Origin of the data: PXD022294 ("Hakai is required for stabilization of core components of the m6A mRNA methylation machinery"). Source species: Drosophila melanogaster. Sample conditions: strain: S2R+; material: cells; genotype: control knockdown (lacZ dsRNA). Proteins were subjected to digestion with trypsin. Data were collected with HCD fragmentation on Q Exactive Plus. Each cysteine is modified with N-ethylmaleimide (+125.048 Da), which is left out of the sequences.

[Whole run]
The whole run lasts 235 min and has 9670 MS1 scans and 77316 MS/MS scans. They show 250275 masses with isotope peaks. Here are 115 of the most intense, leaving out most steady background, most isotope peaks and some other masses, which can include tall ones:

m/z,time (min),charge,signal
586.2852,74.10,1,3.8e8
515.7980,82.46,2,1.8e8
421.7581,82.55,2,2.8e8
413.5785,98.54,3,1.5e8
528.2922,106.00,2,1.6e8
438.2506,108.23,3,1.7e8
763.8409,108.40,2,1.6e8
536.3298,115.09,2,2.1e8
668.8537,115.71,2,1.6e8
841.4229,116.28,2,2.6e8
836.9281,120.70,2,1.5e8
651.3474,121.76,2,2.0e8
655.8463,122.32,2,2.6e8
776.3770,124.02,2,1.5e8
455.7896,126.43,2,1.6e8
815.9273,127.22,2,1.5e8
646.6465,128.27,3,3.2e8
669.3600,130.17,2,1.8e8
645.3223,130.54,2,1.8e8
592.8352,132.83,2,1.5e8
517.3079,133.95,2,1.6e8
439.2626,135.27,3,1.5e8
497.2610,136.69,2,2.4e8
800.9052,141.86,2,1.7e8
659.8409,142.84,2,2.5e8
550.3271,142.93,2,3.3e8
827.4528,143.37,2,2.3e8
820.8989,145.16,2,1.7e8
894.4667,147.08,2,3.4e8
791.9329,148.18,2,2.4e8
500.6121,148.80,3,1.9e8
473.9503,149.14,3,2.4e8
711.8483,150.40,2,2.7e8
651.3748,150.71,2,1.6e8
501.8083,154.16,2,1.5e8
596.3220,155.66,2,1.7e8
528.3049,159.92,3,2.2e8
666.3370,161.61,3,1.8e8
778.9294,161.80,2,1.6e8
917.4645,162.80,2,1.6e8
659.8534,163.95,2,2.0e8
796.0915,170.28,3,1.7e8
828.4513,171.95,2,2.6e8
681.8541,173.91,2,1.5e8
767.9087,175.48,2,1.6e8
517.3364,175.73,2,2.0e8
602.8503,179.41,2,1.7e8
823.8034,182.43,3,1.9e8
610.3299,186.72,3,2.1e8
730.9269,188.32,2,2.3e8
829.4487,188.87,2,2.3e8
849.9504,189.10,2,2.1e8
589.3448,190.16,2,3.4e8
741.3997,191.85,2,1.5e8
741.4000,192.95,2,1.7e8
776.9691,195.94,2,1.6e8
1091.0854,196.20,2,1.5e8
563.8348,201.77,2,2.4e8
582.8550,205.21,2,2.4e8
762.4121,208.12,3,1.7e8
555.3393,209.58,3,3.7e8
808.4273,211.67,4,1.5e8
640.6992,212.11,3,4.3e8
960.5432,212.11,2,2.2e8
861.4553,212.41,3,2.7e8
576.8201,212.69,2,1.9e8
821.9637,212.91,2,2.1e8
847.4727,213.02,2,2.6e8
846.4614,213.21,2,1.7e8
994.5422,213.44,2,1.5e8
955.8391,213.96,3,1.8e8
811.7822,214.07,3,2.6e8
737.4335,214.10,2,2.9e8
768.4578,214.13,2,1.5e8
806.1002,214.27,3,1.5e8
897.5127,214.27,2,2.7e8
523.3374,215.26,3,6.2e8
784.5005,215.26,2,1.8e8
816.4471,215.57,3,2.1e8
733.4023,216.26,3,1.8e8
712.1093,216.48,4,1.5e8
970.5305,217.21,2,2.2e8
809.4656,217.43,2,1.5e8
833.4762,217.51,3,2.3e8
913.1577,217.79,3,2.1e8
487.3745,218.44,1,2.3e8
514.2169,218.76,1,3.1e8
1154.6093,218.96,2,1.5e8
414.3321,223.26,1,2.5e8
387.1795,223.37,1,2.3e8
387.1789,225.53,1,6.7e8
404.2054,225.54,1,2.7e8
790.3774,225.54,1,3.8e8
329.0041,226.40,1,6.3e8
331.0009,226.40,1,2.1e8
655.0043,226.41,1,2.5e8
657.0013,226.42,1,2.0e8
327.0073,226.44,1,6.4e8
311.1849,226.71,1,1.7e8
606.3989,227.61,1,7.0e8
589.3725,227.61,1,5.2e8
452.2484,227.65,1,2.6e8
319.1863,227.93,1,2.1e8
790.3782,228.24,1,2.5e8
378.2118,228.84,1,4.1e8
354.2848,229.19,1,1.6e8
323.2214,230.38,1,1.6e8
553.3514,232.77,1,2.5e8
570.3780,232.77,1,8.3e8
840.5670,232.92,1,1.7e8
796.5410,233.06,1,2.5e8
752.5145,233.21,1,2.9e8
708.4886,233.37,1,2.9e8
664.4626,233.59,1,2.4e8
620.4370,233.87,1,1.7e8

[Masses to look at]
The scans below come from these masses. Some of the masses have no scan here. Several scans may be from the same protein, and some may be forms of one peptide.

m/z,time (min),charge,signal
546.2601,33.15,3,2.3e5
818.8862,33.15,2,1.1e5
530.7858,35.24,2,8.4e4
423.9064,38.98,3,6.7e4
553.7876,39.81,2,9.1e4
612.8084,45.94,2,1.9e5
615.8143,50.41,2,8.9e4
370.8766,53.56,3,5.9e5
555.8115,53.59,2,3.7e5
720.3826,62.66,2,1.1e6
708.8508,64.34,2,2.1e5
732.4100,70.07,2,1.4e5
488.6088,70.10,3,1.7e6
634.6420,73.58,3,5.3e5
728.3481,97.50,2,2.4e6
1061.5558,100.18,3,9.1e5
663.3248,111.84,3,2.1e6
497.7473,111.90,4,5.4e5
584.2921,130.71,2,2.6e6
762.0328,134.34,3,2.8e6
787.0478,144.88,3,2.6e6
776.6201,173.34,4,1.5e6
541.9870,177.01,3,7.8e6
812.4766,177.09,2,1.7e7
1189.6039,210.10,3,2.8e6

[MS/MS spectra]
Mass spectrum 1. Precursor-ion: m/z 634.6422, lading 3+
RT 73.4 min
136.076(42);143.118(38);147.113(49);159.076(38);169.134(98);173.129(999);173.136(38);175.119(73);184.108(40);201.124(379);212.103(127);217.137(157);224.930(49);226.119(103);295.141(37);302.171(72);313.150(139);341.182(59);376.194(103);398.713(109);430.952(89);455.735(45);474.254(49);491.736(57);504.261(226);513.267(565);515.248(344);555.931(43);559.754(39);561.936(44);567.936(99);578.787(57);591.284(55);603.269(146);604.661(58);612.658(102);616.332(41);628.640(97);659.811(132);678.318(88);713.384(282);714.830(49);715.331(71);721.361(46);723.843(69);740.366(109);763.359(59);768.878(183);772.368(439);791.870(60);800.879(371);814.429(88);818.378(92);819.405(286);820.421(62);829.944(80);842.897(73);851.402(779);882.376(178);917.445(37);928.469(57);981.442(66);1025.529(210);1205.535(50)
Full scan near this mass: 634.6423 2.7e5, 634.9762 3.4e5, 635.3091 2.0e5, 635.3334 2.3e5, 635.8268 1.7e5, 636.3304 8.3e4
Annotated peaks:
159.076 → int(TG)
173.129 → a2
175.119 → y1
201.124 → b2
226.119 → int(PQ)
302.171 → b3
341.182 → b4-H2O
376.194 → y4
559.754 → y11++
567.936 → y17+++
591.284 → y6
603.269 → y12++
628.640 → parent-H2O+++
659.811 → y13++
678.318 → y7
714.830 → y14-H2O++
715.331 → y14-NH3++
723.843 → y14++
740.366 → y15-CH4SO++
763.359 → y15-H2O++
768.878 → y16-CH4SO++
772.368 → y15++
791.870 → y16-H2O++
800.879 → y16++
818.378 → y9-CH4SO
819.405 → y17-CH4SO++
842.897 → y17-NH3++
851.402 → y17++
882.376 → y9
917.445 → y10-CH4SO
981.442 → y10
1205.535 → y12
Peptide call: SITGPQLSHVGM[Oxidation]SSQGSGR - 0.99
Protein: Ataxin-2 homolog (Atx2, Q8SWR8)

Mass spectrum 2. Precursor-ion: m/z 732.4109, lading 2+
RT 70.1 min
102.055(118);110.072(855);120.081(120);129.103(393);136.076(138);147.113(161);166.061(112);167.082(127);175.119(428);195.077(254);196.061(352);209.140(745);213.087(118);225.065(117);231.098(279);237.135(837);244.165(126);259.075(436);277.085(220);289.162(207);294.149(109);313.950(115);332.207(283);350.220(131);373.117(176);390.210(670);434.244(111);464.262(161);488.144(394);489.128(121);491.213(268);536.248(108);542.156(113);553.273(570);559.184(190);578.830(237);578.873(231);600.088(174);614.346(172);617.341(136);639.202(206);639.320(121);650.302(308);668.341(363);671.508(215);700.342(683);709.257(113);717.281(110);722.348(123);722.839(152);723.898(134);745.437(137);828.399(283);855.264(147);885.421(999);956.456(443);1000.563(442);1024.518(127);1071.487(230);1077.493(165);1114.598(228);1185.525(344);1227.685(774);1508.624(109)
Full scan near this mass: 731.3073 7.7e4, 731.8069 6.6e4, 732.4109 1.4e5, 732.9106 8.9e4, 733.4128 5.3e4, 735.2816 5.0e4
Annotated peaks:
110.072 → imm H
120.081 → imm F
175.119 → y1
209.140 → a2
237.135 → b2
332.207 → b3-H2O
350.220 → b3
464.262 → b4
614.346 → y11++
617.341 → y5
723.898 → parent-NH3++
745.437 → y6
1000.563 → y9
1114.598 → y10
1227.685 → y11
Peptide call: HVLNPSAKPFTPR - 0.99
Protein: Ataxin-2 homolog (Atx2, Q8SWR8)

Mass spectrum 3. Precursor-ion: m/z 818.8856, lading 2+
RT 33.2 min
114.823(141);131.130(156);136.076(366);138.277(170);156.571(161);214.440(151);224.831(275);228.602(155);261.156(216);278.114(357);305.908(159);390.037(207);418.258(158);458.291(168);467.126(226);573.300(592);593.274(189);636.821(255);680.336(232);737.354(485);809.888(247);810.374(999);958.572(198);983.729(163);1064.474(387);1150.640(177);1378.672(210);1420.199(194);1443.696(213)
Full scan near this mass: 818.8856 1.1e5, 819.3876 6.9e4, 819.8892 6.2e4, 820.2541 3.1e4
Annotated peaks:
136.076 → imm Y
261.156 → y2
278.114 → b2
573.300 → y5
636.821 → y11++
680.336 → y12++
737.354 → y13++
809.888 → parent-H2O++
810.374 → parent-NH3++
1064.474 → b9
Peptide call: YNSNDNSLRPTNNK - 0.90
Protein: Ataxin-2 homolog (Atx2, Q8SWR8)

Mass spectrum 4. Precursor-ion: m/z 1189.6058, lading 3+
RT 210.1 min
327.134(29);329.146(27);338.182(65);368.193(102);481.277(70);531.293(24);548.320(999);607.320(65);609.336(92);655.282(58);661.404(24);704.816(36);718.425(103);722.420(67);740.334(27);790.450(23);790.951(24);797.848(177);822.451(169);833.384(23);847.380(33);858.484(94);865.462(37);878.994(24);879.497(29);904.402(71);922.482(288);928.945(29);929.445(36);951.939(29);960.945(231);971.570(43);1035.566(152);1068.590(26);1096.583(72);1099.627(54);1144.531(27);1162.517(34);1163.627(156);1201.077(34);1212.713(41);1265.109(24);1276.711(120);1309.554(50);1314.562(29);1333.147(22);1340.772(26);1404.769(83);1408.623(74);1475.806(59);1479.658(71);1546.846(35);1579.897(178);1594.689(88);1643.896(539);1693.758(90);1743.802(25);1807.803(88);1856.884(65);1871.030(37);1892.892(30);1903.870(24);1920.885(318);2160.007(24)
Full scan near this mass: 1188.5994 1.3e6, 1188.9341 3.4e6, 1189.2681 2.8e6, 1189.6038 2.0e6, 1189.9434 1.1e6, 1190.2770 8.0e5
Annotated peaks: none
Peptide call: none found

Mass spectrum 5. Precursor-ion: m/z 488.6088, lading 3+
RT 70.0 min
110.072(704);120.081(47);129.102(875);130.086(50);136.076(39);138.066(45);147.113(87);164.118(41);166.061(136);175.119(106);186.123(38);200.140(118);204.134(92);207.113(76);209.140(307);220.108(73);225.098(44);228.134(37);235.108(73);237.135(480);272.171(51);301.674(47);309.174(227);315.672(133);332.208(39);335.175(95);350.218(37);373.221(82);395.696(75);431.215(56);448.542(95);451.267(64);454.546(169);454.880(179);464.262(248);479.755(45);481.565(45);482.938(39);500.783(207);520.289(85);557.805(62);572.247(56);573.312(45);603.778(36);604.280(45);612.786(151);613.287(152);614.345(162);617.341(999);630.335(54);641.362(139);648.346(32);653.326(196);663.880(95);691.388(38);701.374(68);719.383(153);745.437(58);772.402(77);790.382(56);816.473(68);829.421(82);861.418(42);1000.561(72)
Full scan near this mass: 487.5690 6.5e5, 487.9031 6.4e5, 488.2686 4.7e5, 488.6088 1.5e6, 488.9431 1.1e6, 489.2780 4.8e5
The same neutral mass as scan 2, in a different charge state and at about the same time. Shared peaks include that scan's b2, b3, b4, y1, y5, y6, y9 and y11++.
Annotated peaks:
110.072 → imm H
120.081 → imm F
175.119 → y1
200.140 → int(AK)
209.140 → a2
228.134 → int(LN)
237.135 → b2
272.171 → y2
309.174 → y5++
315.672 → b6-H2O++
332.208 → b3-H2O
350.218 → b3
373.221 → y3
464.262 → b4
482.938 → parent-NH3+++
500.783 → y9++
520.289 → y4
557.805 → y10++
614.345 → y11++
617.341 → y5
630.335 → b6-H2O
648.346 → b6
663.880 → y12++
691.388 → a7
701.374 → b7-H2O
719.383 → b7
745.437 → y6
816.473 → y7
1000.561 → y9
Peptide call: HVLNPSAKPFTPR - 0.99
Protein: Ataxin-2 homolog (Atx2, Q8SWR8)
Further peaks fit a co-eluting peptide: VHSFEAHSDYLR, charge 3, m/z 487.57; its peaks: y3 451.267, y5 653.326, y6 790.382, y7 861.418

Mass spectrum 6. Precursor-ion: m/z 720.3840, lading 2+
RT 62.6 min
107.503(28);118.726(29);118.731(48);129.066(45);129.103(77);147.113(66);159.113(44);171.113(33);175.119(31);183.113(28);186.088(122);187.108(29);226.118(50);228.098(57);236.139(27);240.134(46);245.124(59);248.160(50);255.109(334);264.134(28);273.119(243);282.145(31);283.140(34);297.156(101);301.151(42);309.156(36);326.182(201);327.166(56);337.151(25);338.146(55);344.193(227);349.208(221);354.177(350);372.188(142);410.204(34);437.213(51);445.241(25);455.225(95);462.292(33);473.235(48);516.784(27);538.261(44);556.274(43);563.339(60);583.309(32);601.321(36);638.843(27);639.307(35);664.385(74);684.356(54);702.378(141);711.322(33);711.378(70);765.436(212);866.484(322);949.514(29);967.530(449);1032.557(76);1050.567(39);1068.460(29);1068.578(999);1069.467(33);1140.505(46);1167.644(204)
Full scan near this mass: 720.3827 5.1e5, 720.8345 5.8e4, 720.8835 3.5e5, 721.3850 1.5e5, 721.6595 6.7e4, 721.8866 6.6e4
Annotated peaks:
129.066 → b2
129.103 → y1-H2O
147.113 → y1
159.113 → int(SV-CO)
186.088 → b3
187.108 → int(SV)
245.124 → a4
248.160 → y2
255.109 → b4-H2O
273.119 → b4
301.151 → int(GGSV)
344.193 → a5
349.208 → y3
354.177 → b5-H2O
372.188 → b5
445.241 → a6
455.225 → b6-H2O
462.292 → y4
473.235 → b6
556.274 → b7-H2O
563.339 → y5
664.385 → y6
711.378 → parent-H2O++
765.436 → y7
866.484 → y8
949.514 → y9-H2O
967.530 → y9
1050.567 → y10-H2O
1068.578 → y10
1167.644 → y11
Peptide call: AGGSVTTTTTTITTK - 0.99
Protein: Uncharacterized protein, isoform T (CG3950, M9PDW8)

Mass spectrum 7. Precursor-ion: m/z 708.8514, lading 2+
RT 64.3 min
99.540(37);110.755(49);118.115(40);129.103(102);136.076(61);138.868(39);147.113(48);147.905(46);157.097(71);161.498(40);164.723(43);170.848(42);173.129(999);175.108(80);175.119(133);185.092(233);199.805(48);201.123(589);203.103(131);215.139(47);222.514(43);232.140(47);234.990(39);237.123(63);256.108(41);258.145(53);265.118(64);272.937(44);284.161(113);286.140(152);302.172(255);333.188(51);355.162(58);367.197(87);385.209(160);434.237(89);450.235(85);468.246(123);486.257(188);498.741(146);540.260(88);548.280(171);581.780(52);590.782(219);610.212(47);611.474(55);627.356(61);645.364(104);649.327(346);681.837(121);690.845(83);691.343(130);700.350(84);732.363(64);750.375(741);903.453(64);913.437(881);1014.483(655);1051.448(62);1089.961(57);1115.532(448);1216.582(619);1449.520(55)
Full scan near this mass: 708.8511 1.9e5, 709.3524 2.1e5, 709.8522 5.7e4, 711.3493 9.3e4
Annotated peaks:
136.076 → imm Y
173.129 → a2
175.108 → int(TT-CO)
175.119 → y1
185.092 → int(TT-H2O)
201.123 → b2
203.103 → int(TT)
215.139 → int(IT)
232.140 → y2
237.123 → int(TY-CO)
265.118 → int(TY)
284.161 → b3-H2O
302.172 → b3
333.188 → y3
385.209 → b4-H2O
434.237 → y4
486.257 → b5-H2O
498.741 → y9-H2O++
548.280 → y5
649.327 → y6
732.363 → y7-H2O
750.375 → y7
913.437 → y8
1014.483 → y9
1115.532 → y10
1216.582 → y11
Peptide call: SITTTYTTNTTGR - 0.99
Protein: Uncharacterized protein, isoform T (CG3950, M9PDW8)

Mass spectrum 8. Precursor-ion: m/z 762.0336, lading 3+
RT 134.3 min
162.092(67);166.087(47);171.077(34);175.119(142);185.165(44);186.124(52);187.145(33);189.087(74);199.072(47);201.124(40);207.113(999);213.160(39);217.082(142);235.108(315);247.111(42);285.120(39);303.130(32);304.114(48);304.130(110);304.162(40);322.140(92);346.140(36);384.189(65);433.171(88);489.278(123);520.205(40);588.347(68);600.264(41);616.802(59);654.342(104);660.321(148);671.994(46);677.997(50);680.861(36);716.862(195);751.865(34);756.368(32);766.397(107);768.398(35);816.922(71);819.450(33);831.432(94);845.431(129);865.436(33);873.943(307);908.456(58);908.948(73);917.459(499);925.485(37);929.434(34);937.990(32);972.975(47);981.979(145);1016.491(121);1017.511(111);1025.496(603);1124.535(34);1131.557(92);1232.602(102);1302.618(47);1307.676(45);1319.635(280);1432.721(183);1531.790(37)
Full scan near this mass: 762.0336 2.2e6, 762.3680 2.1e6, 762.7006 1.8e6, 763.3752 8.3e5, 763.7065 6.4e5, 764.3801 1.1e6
Annotated peaks:
171.077 → int(ST-H2O)
175.119 → y1
185.165 → int(VL-CO)
186.124 → int(GK)
189.087 → int(ST)
199.072 → int(SE-H2O)
201.124 → int(TV)
207.113 → a2
213.160 → int(VL)
217.082 → int(SE)
235.108 → b2
285.120 → int(STN-H2O)
303.130 → int(STN)
304.114 → int(SES)
304.130 → b3-H2O
304.162 → y2
322.140 → b3
433.171 → b4-H2O
489.278 → y4
520.205 → b5-H2O
588.347 → y5
616.802 → y10++
660.321 → y11++
716.862 → y12++
766.397 → y13++
816.922 → y14++
831.432 → y7
845.431 → y15++
865.436 → y16-NH3++
873.943 → y16++
908.456 → y17-H2O++
908.948 → y17-NH3++
917.459 → y17++
972.975 → y18-H2O++
981.979 → y18++
1016.491 → y19-H2O++
1017.511 → y8
1025.496 → y19++
1131.557 → y9
1232.602 → y10
1302.618 → y11-NH3
1319.635 → y11
1432.721 → y12
1531.790 → y13
Peptide call: SFSESGGTVLSTNWNEVGKER - 0.99
Protein: RH27607p (Sgt1, Q8SY87)

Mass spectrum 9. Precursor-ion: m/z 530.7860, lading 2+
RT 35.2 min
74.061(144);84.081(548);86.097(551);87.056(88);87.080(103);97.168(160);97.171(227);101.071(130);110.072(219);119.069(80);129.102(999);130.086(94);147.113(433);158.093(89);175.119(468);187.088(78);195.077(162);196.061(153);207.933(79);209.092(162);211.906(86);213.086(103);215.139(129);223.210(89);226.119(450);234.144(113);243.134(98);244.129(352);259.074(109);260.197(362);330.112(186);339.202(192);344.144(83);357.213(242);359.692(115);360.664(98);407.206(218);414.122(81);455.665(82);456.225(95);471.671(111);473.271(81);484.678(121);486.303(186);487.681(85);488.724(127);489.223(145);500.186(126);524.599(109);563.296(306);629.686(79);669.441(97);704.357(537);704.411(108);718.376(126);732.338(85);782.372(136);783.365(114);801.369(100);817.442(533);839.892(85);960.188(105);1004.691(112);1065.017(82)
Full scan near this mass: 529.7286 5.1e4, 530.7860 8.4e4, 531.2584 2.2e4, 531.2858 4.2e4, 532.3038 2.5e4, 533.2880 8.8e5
Annotated peaks:
84.081 → imm K-NH3
86.097 → imm L/I
87.056 → imm N
129.102 → y1-H2O
130.086 → y1-NH3
147.113 → y1
226.119 → b2-H2O
244.129 → b2
260.197 → y2
339.202 → b3-H2O
357.213 → b3
473.271 → y9++
704.357 → y7
783.365 → b8-H2O
801.369 → b8
817.442 → y8
Peptide call: DKLSGNADLK - 0.99
Protein: GrpE protein homolog, mitochondrial (Roe1, P48604)

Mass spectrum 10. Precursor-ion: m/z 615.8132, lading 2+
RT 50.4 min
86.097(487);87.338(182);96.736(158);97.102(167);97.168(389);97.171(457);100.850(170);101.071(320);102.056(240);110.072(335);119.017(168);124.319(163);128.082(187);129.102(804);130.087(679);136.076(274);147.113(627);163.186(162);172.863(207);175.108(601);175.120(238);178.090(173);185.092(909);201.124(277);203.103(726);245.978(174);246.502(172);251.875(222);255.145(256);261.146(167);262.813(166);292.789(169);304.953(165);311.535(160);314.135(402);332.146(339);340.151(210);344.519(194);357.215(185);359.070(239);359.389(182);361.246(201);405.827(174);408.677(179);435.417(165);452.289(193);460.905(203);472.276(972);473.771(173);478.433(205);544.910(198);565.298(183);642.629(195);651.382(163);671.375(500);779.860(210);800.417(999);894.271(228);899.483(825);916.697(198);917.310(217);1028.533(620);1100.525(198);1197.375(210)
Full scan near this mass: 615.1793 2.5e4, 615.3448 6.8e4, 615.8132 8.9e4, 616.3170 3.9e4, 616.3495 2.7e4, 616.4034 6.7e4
Annotated peaks:
101.071 → imm Q
102.056 → imm E
129.102 → y1-H2O
130.087 → y1-NH3
147.113 → y1
175.108 → a2
185.092 → b2-H2O
203.103 → b2
314.135 → b3-H2O
332.146 → b3
357.215 → y3-H2O
472.276 → y4
565.298 → y10++
671.375 → y6
800.417 → y7
899.483 → y8
1028.533 → y9
Peptide call: TTEVEAQPEVK - 0.99
Protein: Uncharacterized protein, isoform T (CG3950, M9PDW8)

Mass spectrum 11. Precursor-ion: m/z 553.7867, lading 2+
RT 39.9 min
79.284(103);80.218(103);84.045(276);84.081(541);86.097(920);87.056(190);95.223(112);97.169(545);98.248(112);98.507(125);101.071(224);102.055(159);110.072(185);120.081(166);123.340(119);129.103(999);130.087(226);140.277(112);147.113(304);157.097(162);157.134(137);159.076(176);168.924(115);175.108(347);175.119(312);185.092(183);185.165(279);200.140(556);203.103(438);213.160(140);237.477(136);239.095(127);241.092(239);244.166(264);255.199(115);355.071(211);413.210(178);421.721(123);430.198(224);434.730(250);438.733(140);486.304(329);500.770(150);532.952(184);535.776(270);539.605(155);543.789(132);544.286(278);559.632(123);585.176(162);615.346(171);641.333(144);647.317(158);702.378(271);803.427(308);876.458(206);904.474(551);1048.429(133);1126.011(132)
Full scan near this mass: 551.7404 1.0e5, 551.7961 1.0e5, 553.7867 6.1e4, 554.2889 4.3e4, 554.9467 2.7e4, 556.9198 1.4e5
Annotated peaks:
84.045 → imm E-H2O
86.097 → imm L/I
102.055 → imm E
175.108 → a2
175.119 → y1
185.092 → b2-H2O
203.103 → b2
486.304 → y4
615.346 → y5
702.378 → y6
803.427 → y7
904.474 → y8
Peptide call: TTTTSEPLTR - 0.99
Protein: Uncharacterized protein, isoform T (CG3950, M9PDW8)

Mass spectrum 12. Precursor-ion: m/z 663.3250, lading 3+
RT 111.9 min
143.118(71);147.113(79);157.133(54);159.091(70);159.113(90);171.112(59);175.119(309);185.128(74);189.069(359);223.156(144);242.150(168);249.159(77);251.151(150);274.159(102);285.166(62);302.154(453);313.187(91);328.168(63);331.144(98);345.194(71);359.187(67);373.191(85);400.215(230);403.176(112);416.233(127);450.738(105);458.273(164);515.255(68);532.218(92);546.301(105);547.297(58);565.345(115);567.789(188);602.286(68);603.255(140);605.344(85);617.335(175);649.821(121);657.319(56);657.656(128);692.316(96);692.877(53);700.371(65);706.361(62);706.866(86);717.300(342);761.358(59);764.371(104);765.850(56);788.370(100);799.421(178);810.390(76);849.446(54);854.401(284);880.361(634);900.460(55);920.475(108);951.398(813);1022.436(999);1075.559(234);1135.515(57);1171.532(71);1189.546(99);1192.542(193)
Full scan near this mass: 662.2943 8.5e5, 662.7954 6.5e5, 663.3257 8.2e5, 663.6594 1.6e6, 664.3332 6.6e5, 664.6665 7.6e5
Annotated peaks:
175.119 → y1
285.166 → b2
400.215 → y7++
450.738 → y8++
458.273 → y4
567.789 → y10++
605.344 → y5
657.319 → parent-H2O+++
657.656 → parent-NH3+++
692.316 → b12++
765.850 → b13++
799.421 → y7
854.401 → b7
900.460 → y8
1171.532 → b10-H2O
1189.546 → b10
Peptide call: RQPVEEDFSTHGFPSVR - 0.90
Protein: Uncharacterized protein, isoform T (CG3950, M9PDW8)

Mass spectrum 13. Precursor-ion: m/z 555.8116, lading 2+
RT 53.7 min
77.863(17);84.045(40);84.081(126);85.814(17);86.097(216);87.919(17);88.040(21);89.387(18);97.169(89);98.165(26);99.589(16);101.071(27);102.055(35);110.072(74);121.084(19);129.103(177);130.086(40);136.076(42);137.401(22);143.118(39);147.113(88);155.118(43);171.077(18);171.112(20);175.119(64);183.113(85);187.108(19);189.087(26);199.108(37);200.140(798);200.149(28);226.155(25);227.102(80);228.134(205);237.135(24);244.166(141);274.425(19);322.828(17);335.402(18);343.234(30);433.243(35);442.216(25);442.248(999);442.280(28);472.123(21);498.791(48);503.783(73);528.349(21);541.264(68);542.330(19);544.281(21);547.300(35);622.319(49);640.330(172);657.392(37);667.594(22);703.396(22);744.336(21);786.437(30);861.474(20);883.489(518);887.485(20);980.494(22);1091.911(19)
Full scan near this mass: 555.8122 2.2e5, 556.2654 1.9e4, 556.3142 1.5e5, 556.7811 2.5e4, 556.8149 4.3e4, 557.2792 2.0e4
Annotated peaks:
84.045 → imm E-H2O
84.081 → imm K-NH3
86.097 → imm L/I
102.055 → imm E
129.103 → y1-H2O
130.086 → y1-NH3
147.113 → y1
199.108 → int(PE-CO)
200.140 → a2
226.155 → y2-H2O
227.102 → int(PE)
228.134 → b2
244.166 → y2
343.234 → y3
433.243 → y8-H2O++
442.248 → y8++
498.791 → y9++
528.349 → y5
541.264 → int(PEEGK)
547.300 → parent-NH3++
640.330 → int(PEEGKV)
657.392 → y6
786.437 → y7
883.489 → y8
Peptide call: NLPEEGKVPK - 0.99
Protein: Ataxin-2 homolog (Atx2, Q8SWR8)

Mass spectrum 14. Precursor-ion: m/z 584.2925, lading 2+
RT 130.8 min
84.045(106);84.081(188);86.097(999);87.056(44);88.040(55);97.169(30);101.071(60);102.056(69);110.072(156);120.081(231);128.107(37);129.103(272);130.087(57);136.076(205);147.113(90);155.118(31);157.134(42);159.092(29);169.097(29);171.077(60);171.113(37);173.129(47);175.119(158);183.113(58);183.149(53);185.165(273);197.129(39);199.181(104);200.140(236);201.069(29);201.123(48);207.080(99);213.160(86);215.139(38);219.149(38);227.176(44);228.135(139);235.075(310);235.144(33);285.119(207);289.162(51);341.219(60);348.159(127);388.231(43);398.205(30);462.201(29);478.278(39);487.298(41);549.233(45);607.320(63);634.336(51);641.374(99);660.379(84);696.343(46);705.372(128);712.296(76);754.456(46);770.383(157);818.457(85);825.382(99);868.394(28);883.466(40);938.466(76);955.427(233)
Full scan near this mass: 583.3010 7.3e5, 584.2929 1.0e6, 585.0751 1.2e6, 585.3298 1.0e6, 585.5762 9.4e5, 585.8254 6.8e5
Annotated peaks:
84.045 → imm E-H2O
86.097 → imm L/I
87.056 → imm N
102.056 → imm E
120.081 → imm F
136.076 → imm Y
171.077 → b2
175.119 → y1
285.119 → b3
398.205 → b4
478.278 → y4
607.320 → y5
770.383 → y6
883.466 → y7
Peptide call: [Delta:H(2)C(2)]-SGNIYEGVFR - 0.70
Protein: Ataxin-2 homolog (Atx2, Q8SWR8), if the peptide is right

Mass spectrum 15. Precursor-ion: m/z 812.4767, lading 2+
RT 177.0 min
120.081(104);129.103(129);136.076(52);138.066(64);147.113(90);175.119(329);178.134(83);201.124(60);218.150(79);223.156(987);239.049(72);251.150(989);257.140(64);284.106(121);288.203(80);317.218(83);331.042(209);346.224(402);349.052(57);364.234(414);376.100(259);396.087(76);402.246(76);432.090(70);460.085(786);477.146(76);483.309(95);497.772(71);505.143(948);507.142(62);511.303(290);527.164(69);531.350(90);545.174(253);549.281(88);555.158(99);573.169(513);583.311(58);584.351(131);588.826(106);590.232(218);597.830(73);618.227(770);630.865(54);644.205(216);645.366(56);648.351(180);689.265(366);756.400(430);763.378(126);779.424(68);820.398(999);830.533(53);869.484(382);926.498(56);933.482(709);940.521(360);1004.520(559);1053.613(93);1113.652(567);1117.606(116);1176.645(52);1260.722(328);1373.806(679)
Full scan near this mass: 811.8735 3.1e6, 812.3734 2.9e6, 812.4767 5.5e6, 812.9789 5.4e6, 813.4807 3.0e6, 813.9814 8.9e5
Annotated peaks:
120.081 → imm F
129.103 → y1-H2O
147.113 → y1
201.124 → y2-NH3
218.150 → y2
223.156 → a2
251.150 → b2
317.218 → y3
346.224 → b3-H2O
364.234 → b3
483.309 → a4
497.772 → b9++
511.303 → b4
531.350 → y5
583.311 → int(PADTVV)
588.826 → b11-H2O++
597.830 → b11++
630.865 → y12++
645.366 → b12-H2O++
830.533 → y8
1113.652 → y11
1176.645 → b11-H2O
1260.722 → y12
1373.806 → y13
Peptide call: HIIFPADTVVTIVAK - 0.99
Protein: Ataxin-2 homolog (Atx2, Q8SWR8)
Further peaks fit a co-eluting peptide: CM[Oxidation]ELALGDVM[Oxidation]NIR, charge 2, m/z 811.37; its peaks: y1 175.119, y2 288.203, b2 376.100, y3 402.246, b3 505.143, y4 549.281, b4 618.227, y5 648.351, b5 689.265, y6 763.378, y7 820.398, y8 933.482, y9 1004.520, y10 1117.606

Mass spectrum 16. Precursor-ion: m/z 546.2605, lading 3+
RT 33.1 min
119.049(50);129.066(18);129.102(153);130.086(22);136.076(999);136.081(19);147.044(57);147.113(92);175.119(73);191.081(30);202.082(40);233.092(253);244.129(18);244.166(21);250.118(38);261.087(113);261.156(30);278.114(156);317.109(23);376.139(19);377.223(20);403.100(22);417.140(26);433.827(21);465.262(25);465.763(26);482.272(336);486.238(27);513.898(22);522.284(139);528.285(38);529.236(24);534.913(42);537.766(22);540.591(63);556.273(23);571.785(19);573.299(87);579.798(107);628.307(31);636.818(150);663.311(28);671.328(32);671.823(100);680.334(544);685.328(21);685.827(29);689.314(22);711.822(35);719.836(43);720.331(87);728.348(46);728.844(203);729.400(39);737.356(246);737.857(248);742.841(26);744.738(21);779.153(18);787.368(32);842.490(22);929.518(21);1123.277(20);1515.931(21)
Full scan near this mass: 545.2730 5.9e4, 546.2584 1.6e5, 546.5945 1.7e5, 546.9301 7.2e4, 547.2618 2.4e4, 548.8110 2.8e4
Same neutral mass as scan 3, in a different charge state and at about the same time. The peaks in common include scan 3's b2, y2, y5, y11++, y12++ and y13++.
Annotated peaks:
129.102 → y1-H2O
130.086 → y1-NH3
136.076 → imm Y
147.113 → y1
202.082 → int(NS)
244.129 → y2-NH3
250.118 → a2
261.087 → b2-NH3
261.156 → y2
278.114 → b2
317.109 → int(SND)
465.262 → y8++
465.763 → y8++ iso1
522.284 → y9++
540.591 → parent-NH3+++
556.273 → y5-NH3
573.299 → y5
579.798 → y10++
628.307 → y11-NH3++
636.818 → y11++
671.328 → y12-H2O++
671.823 → y12-NH3++
680.334 → y12++
728.348 → y13-H2O++
728.844 → y13-NH3++
729.400 → y6
737.356 → y13++
737.857 → y13++ iso1
842.490 → y7
929.518 → y8
Peptide call: YNSNDNSLRPTNNK - 0.99
Protein: Ataxin-2 homolog (Atx2, Q8SWR8)

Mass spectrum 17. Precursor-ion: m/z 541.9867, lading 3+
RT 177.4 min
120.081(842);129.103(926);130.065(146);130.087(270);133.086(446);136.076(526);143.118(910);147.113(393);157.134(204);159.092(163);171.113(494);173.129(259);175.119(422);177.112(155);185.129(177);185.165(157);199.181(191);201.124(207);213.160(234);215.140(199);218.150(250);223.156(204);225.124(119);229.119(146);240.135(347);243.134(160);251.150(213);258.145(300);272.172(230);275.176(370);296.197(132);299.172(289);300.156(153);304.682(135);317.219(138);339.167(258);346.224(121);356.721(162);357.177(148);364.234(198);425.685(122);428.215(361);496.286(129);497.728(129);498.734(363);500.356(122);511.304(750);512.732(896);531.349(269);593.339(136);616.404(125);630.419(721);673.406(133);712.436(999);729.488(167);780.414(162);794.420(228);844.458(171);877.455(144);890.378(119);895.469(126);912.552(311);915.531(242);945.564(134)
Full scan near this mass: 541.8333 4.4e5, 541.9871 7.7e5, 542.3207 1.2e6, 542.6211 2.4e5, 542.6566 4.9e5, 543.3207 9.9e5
Same neutral mass as scan 15, in a different charge state and at about the same time. The peaks in common include that scan's b2, b3, b4, y1, y2, y3 and y5.
Annotated peaks:
120.081 → imm F
129.103 → y1-H2O
130.087 → y1-NH3
147.113 → y1
201.124 → y2-NH3
218.150 → y2
223.156 → a2
251.150 → b2
304.682 → b5++
317.219 → y3
346.224 → b3-H2O
364.234 → b3
511.304 → b4
531.349 → y5
630.419 → y6
729.488 → y7
794.420 → b7
877.455 → b8-H2O
895.469 → b8
945.564 → y9
Peptide call: HIIFPADTVVTIVAK - 0.99
Protein: Ataxin-2 homolog (Atx2, Q8SWR8)

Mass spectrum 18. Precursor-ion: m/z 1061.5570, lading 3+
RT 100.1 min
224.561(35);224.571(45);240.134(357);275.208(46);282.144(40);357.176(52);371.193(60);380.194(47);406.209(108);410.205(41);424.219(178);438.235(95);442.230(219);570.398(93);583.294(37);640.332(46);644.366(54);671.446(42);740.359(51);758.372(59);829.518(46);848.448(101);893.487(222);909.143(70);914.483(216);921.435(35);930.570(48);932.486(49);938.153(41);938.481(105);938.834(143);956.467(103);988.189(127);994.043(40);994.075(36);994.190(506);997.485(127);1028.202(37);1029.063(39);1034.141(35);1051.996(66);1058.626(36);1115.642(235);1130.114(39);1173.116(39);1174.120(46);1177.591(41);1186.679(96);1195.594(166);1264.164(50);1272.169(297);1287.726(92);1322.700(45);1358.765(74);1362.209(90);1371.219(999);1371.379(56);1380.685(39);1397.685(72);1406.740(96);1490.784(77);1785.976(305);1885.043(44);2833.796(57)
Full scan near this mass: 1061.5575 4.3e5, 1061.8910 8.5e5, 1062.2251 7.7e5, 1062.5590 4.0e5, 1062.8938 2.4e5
Annotated peaks:
240.134 → int(PAA)
275.208 → y2
282.144 → b3-H2O
357.176 → int(PTGT)
371.193 → b4
424.219 → b5-H2O
438.235 → int(PAAPT)
442.230 → b5
570.398 → y5
640.332 → b7
644.366 → y14++
671.446 → y6
829.518 → y8
893.487 → y20++
930.570 → y9
994.190 → y33+++
1029.063 → y23++
1058.626 → y11
1115.642 → y12
1173.116 → y26++
1186.679 → y13
1272.169 → y28++
1287.726 → y14
1322.700 → y29++
1358.765 → y15
1362.209 → y30-H2O++
1371.219 → y30++
1397.685 → b15
1406.740 → y31++
1490.784 → y33++
1785.976 → y20
1885.043 → y21
Peptide call: TTPAAPTPTSNSATVPTGTAATAGGATGTTPVVKK - 0.99
Protein: Ataxin-2 homolog (Atx2, Q8SWR8)

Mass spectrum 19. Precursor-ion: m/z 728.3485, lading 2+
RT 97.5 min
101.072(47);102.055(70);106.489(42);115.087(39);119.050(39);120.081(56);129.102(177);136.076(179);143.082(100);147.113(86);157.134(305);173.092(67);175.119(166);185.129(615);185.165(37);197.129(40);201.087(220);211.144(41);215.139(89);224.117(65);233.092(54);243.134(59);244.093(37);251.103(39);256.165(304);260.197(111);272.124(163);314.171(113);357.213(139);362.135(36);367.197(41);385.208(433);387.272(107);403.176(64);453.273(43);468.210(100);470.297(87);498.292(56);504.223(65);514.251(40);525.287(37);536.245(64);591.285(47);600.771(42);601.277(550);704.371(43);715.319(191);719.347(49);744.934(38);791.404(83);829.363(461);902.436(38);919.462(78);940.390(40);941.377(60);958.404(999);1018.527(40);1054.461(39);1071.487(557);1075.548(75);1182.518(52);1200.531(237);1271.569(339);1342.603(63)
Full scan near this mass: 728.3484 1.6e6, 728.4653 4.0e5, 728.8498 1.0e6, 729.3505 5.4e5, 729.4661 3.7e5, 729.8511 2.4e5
Annotated peaks:
102.055 → imm E
115.087 → int(AA-CO)
143.082 → int(AA)
157.134 → a2
173.092 → int(AE-CO)
175.119 → y1
185.129 → b2
201.087 → int(AE)
215.139 → int(EI-CO)
243.134 → int(EI)
244.093 → int(EN)
256.165 → b3
272.124 → int(AAE)
314.171 → int(AEI)
357.213 → a4
367.197 → b4-H2O
385.208 → b4
403.176 → y2
470.297 → a5
498.292 → b5
504.223 → y3
536.245 → y8++
600.771 → y9++
601.277 → y4
715.319 → y5
719.347 → parent-H2O++
829.363 → y6
940.390 → y7-H2O
941.377 → y7-NH3
958.404 → y7
1054.461 → y8-NH3
1071.487 → y8
1182.518 → y9-H2O
1200.531 → y9
1271.569 → y10
1342.603 → y11
Peptide call: LAAEIENNPTCR - 0.99
Protein: Ataxin-2 homolog (Atx2, Q8SWR8)

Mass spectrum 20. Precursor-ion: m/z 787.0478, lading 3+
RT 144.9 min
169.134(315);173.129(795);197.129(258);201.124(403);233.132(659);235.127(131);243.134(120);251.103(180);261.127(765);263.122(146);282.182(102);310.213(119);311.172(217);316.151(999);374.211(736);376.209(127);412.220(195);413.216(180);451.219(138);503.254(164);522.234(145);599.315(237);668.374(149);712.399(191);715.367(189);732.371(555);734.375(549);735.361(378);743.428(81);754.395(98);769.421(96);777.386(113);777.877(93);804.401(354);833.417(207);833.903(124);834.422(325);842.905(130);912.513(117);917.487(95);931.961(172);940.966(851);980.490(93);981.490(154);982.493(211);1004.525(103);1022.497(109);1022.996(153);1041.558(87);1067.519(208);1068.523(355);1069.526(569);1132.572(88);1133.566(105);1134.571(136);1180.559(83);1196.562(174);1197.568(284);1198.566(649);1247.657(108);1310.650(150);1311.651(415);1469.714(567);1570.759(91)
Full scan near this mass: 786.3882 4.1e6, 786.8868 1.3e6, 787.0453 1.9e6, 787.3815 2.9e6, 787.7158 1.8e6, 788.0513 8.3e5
Annotated peaks:
173.129 → a2
201.124 → b2
311.172 → int(PVN)
316.151 → b3
412.220 → int(PVNT)
413.216 → y3
599.315 → y5
712.399 → y6
735.361 → y13++
833.903 → y15-H2O++
842.905 → y15++
912.513 → y8
931.961 → y17-H2O++
940.966 → y17++
1022.497 → y18++
1022.996 → y18++ iso1
1041.558 → y9
1469.714 → y13
1570.759 → y14
Peptide call: SLDYPVNTPDTDESLLSVHEK - 0.99
Protein: Uncharacterized protein, isoform T (CG3950, M9PDW8)

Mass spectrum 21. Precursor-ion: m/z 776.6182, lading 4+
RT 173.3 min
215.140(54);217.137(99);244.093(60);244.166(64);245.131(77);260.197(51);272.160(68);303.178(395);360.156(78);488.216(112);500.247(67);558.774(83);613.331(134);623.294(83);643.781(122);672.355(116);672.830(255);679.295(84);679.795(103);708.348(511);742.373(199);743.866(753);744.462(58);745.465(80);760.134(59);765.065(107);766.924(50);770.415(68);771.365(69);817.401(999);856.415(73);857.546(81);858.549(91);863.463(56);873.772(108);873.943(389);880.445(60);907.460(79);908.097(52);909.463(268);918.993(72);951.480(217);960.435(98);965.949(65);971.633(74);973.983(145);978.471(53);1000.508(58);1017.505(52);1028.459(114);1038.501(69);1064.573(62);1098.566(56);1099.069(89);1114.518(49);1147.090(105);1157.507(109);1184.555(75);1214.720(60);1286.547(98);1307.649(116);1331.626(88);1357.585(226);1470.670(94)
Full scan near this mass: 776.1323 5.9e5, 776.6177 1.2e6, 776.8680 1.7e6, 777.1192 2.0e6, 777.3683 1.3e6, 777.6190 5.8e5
Annotated peaks:
244.093 → int(EN)
303.178 → y2
500.247 → b4
558.774 → y9++
613.331 → b5
623.294 → y10++
643.781 → b11++
672.830 → y11++
679.295 → b12++
679.795 → b12++ iso1
708.348 → y12++
742.373 → b6
743.866 → y13++
817.401 → y14++
856.415 → b7
873.943 → y15++
909.463 → y16++
960.435 → y8
973.983 → y17++
1028.459 → b9
1038.501 → y18++
1157.507 → b10
1286.547 → b11
1357.585 → b12
1470.670 → b13
Peptide call: DRLDLENGDEEALFAAVERPSTEQDQR - 0.99
Protein: Ataxin-2 homolog (Atx2, Q8SWR8)

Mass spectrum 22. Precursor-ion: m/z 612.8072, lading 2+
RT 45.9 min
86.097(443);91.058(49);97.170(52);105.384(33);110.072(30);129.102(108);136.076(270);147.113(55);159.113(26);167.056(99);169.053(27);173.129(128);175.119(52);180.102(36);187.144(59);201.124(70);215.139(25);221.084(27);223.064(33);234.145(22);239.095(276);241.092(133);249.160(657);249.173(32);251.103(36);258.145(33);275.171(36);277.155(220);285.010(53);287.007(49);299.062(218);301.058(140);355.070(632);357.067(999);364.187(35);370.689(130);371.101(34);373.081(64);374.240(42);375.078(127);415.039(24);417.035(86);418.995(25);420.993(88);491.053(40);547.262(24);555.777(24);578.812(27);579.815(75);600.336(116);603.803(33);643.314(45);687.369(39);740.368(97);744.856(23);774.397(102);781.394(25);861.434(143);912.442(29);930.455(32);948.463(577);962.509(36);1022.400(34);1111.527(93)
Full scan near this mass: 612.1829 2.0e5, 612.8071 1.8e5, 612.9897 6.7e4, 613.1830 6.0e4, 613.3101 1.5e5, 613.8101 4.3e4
Annotated peaks:
86.097 → imm L/I
129.102 → y1-H2O
136.076 → imm Y
147.113 → y1
249.160 → a2
258.145 → y2-NH3
275.171 → y2
277.155 → b2
364.187 → b3
374.240 → y3
547.262 → y10-H2O++
600.336 → y5
603.803 → parent-H2O++
687.369 → y6
774.397 → y7
861.434 → y8
930.455 → y9-H2O
948.463 → y9
1111.527 → y10
Peptide call: IYSSSSPEVQK - 0.99
Protein: RH27607p (Sgt1, Q8SY87)

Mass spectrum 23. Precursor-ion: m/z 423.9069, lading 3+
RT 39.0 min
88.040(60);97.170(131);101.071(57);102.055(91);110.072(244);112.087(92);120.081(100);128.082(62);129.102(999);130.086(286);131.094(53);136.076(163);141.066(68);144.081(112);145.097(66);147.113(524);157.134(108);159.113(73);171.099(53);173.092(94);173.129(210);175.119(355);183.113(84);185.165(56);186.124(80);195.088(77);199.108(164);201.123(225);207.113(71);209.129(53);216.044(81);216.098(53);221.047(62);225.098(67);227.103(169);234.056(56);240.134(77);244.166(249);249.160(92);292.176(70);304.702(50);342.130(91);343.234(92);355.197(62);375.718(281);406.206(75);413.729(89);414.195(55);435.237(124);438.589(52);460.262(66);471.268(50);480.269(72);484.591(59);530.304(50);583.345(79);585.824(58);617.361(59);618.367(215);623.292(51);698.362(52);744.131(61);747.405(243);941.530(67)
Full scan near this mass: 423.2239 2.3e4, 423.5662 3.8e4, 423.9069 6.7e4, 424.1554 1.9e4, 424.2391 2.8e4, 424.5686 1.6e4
Annotated peaks:
101.071 → imm Q
102.055 → imm E
129.102 → y1-H2O
130.086 → y1-NH3
147.113 → y1
173.129 → a2
183.113 → b2-H2O
201.123 → b2
244.166 → y2
292.176 → y5++
355.197 → y3-H2O
471.268 → y8++
583.345 → y5
585.824 → y10++
941.530 → y8
Peptide call: VTQKETPLEPK - 0.99
Protein: Uncharacterized protein, isoform T (CG3950, M9PDW8)

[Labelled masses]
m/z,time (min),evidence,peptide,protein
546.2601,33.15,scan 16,YNSNDNSLRPTNNK,Atx2
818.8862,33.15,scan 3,YNSNDNSLRPTNNK,Atx2
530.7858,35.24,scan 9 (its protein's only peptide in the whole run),DKLSGNADLK,Roe1 (rests on one peptide)
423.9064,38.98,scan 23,VTQKETPLEPK,"Uncharacterized protein, isoform T (M9PDW8)"
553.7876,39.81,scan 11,TTTTSEPLTR,"Uncharacterized protein, isoform T (M9PDW8)"
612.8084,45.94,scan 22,IYSSSSPEVQK,Sgt1
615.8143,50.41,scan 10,TTEVEAQPEVK,"Uncharacterized protein, isoform T (M9PDW8)"
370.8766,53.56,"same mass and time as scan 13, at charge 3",NLPEEGKVPK,Atx2
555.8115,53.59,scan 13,NLPEEGKVPK,Atx2
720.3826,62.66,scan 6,AGGSVTTTTTTITTK,"Uncharacterized protein, isoform T (M9PDW8)"
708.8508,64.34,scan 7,SITTTYTTNTTGR,"Uncharacterized protein, isoform T (M9PDW8)"
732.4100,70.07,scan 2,HVLNPSAKPFTPR,Atx2
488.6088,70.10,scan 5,HVLNPSAKPFTPR,Atx2
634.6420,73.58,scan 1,SITGPQLSHVGM[Oxidation]SSQGSGR,Atx2
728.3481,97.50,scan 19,LAAEIENNPTCR,Atx2
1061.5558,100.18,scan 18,TTPAAPTPTSNSATVPTGTAATAGGATGTTPVVKK,Atx2
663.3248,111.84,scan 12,RQPVEEDFSTHGFPSVR,"Uncharacterized protein, isoform T (M9PDW8)"
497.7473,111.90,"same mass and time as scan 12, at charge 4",RQPVEEDFSTHGFPSVR,"Uncharacterized protein, isoform T (M9PDW8)"
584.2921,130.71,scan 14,[Delta:H(2)C(2)]-SGNIYEGVFR (uncertain),"Atx2, if the peptide is right"
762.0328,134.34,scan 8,SFSESGGTVLSTNWNEVGKER,Sgt1
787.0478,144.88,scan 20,SLDYPVNTPDTDESLLSVHEK,"Uncharacterized protein, isoform T (M9PDW8)"
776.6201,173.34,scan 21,DRLDLENGDEEALFAAVERPSTEQDQR,Atx2
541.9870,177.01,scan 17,HIIFPADTVVTIVAK,Atx2
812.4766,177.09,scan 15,HIIFPADTVVTIVAK,Atx2
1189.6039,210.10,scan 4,unknown,-

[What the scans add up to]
- Scans 1, 2, 3, 5, 13, 15, 16, 17, 18, 19 and 21: 8 peptides of Ataxin-2 homolog (Atx2, Q8SWR8). These scans cover residues 23-36, 108-132, 234-272, 326-344 and 822-869 of its 1084 residues. Scan 14 may belong here too.
- Scans 6, 7, 10, 11, 12, 20 and 23: 7 peptides of Uncharacterized protein, isoform T (CG3950, M9PDW8). These scans cover residues 591-607, 701-710, 819-833, 1269-1279, 1938-1958, 2193-2203 and 2482-2494 of its 5182 residues.
- Scans 8 and 22: 2 peptides of RH27607p (Sgt1, Q8SY87). These scans cover residues 127-137 and 142-162 of its 178 residues.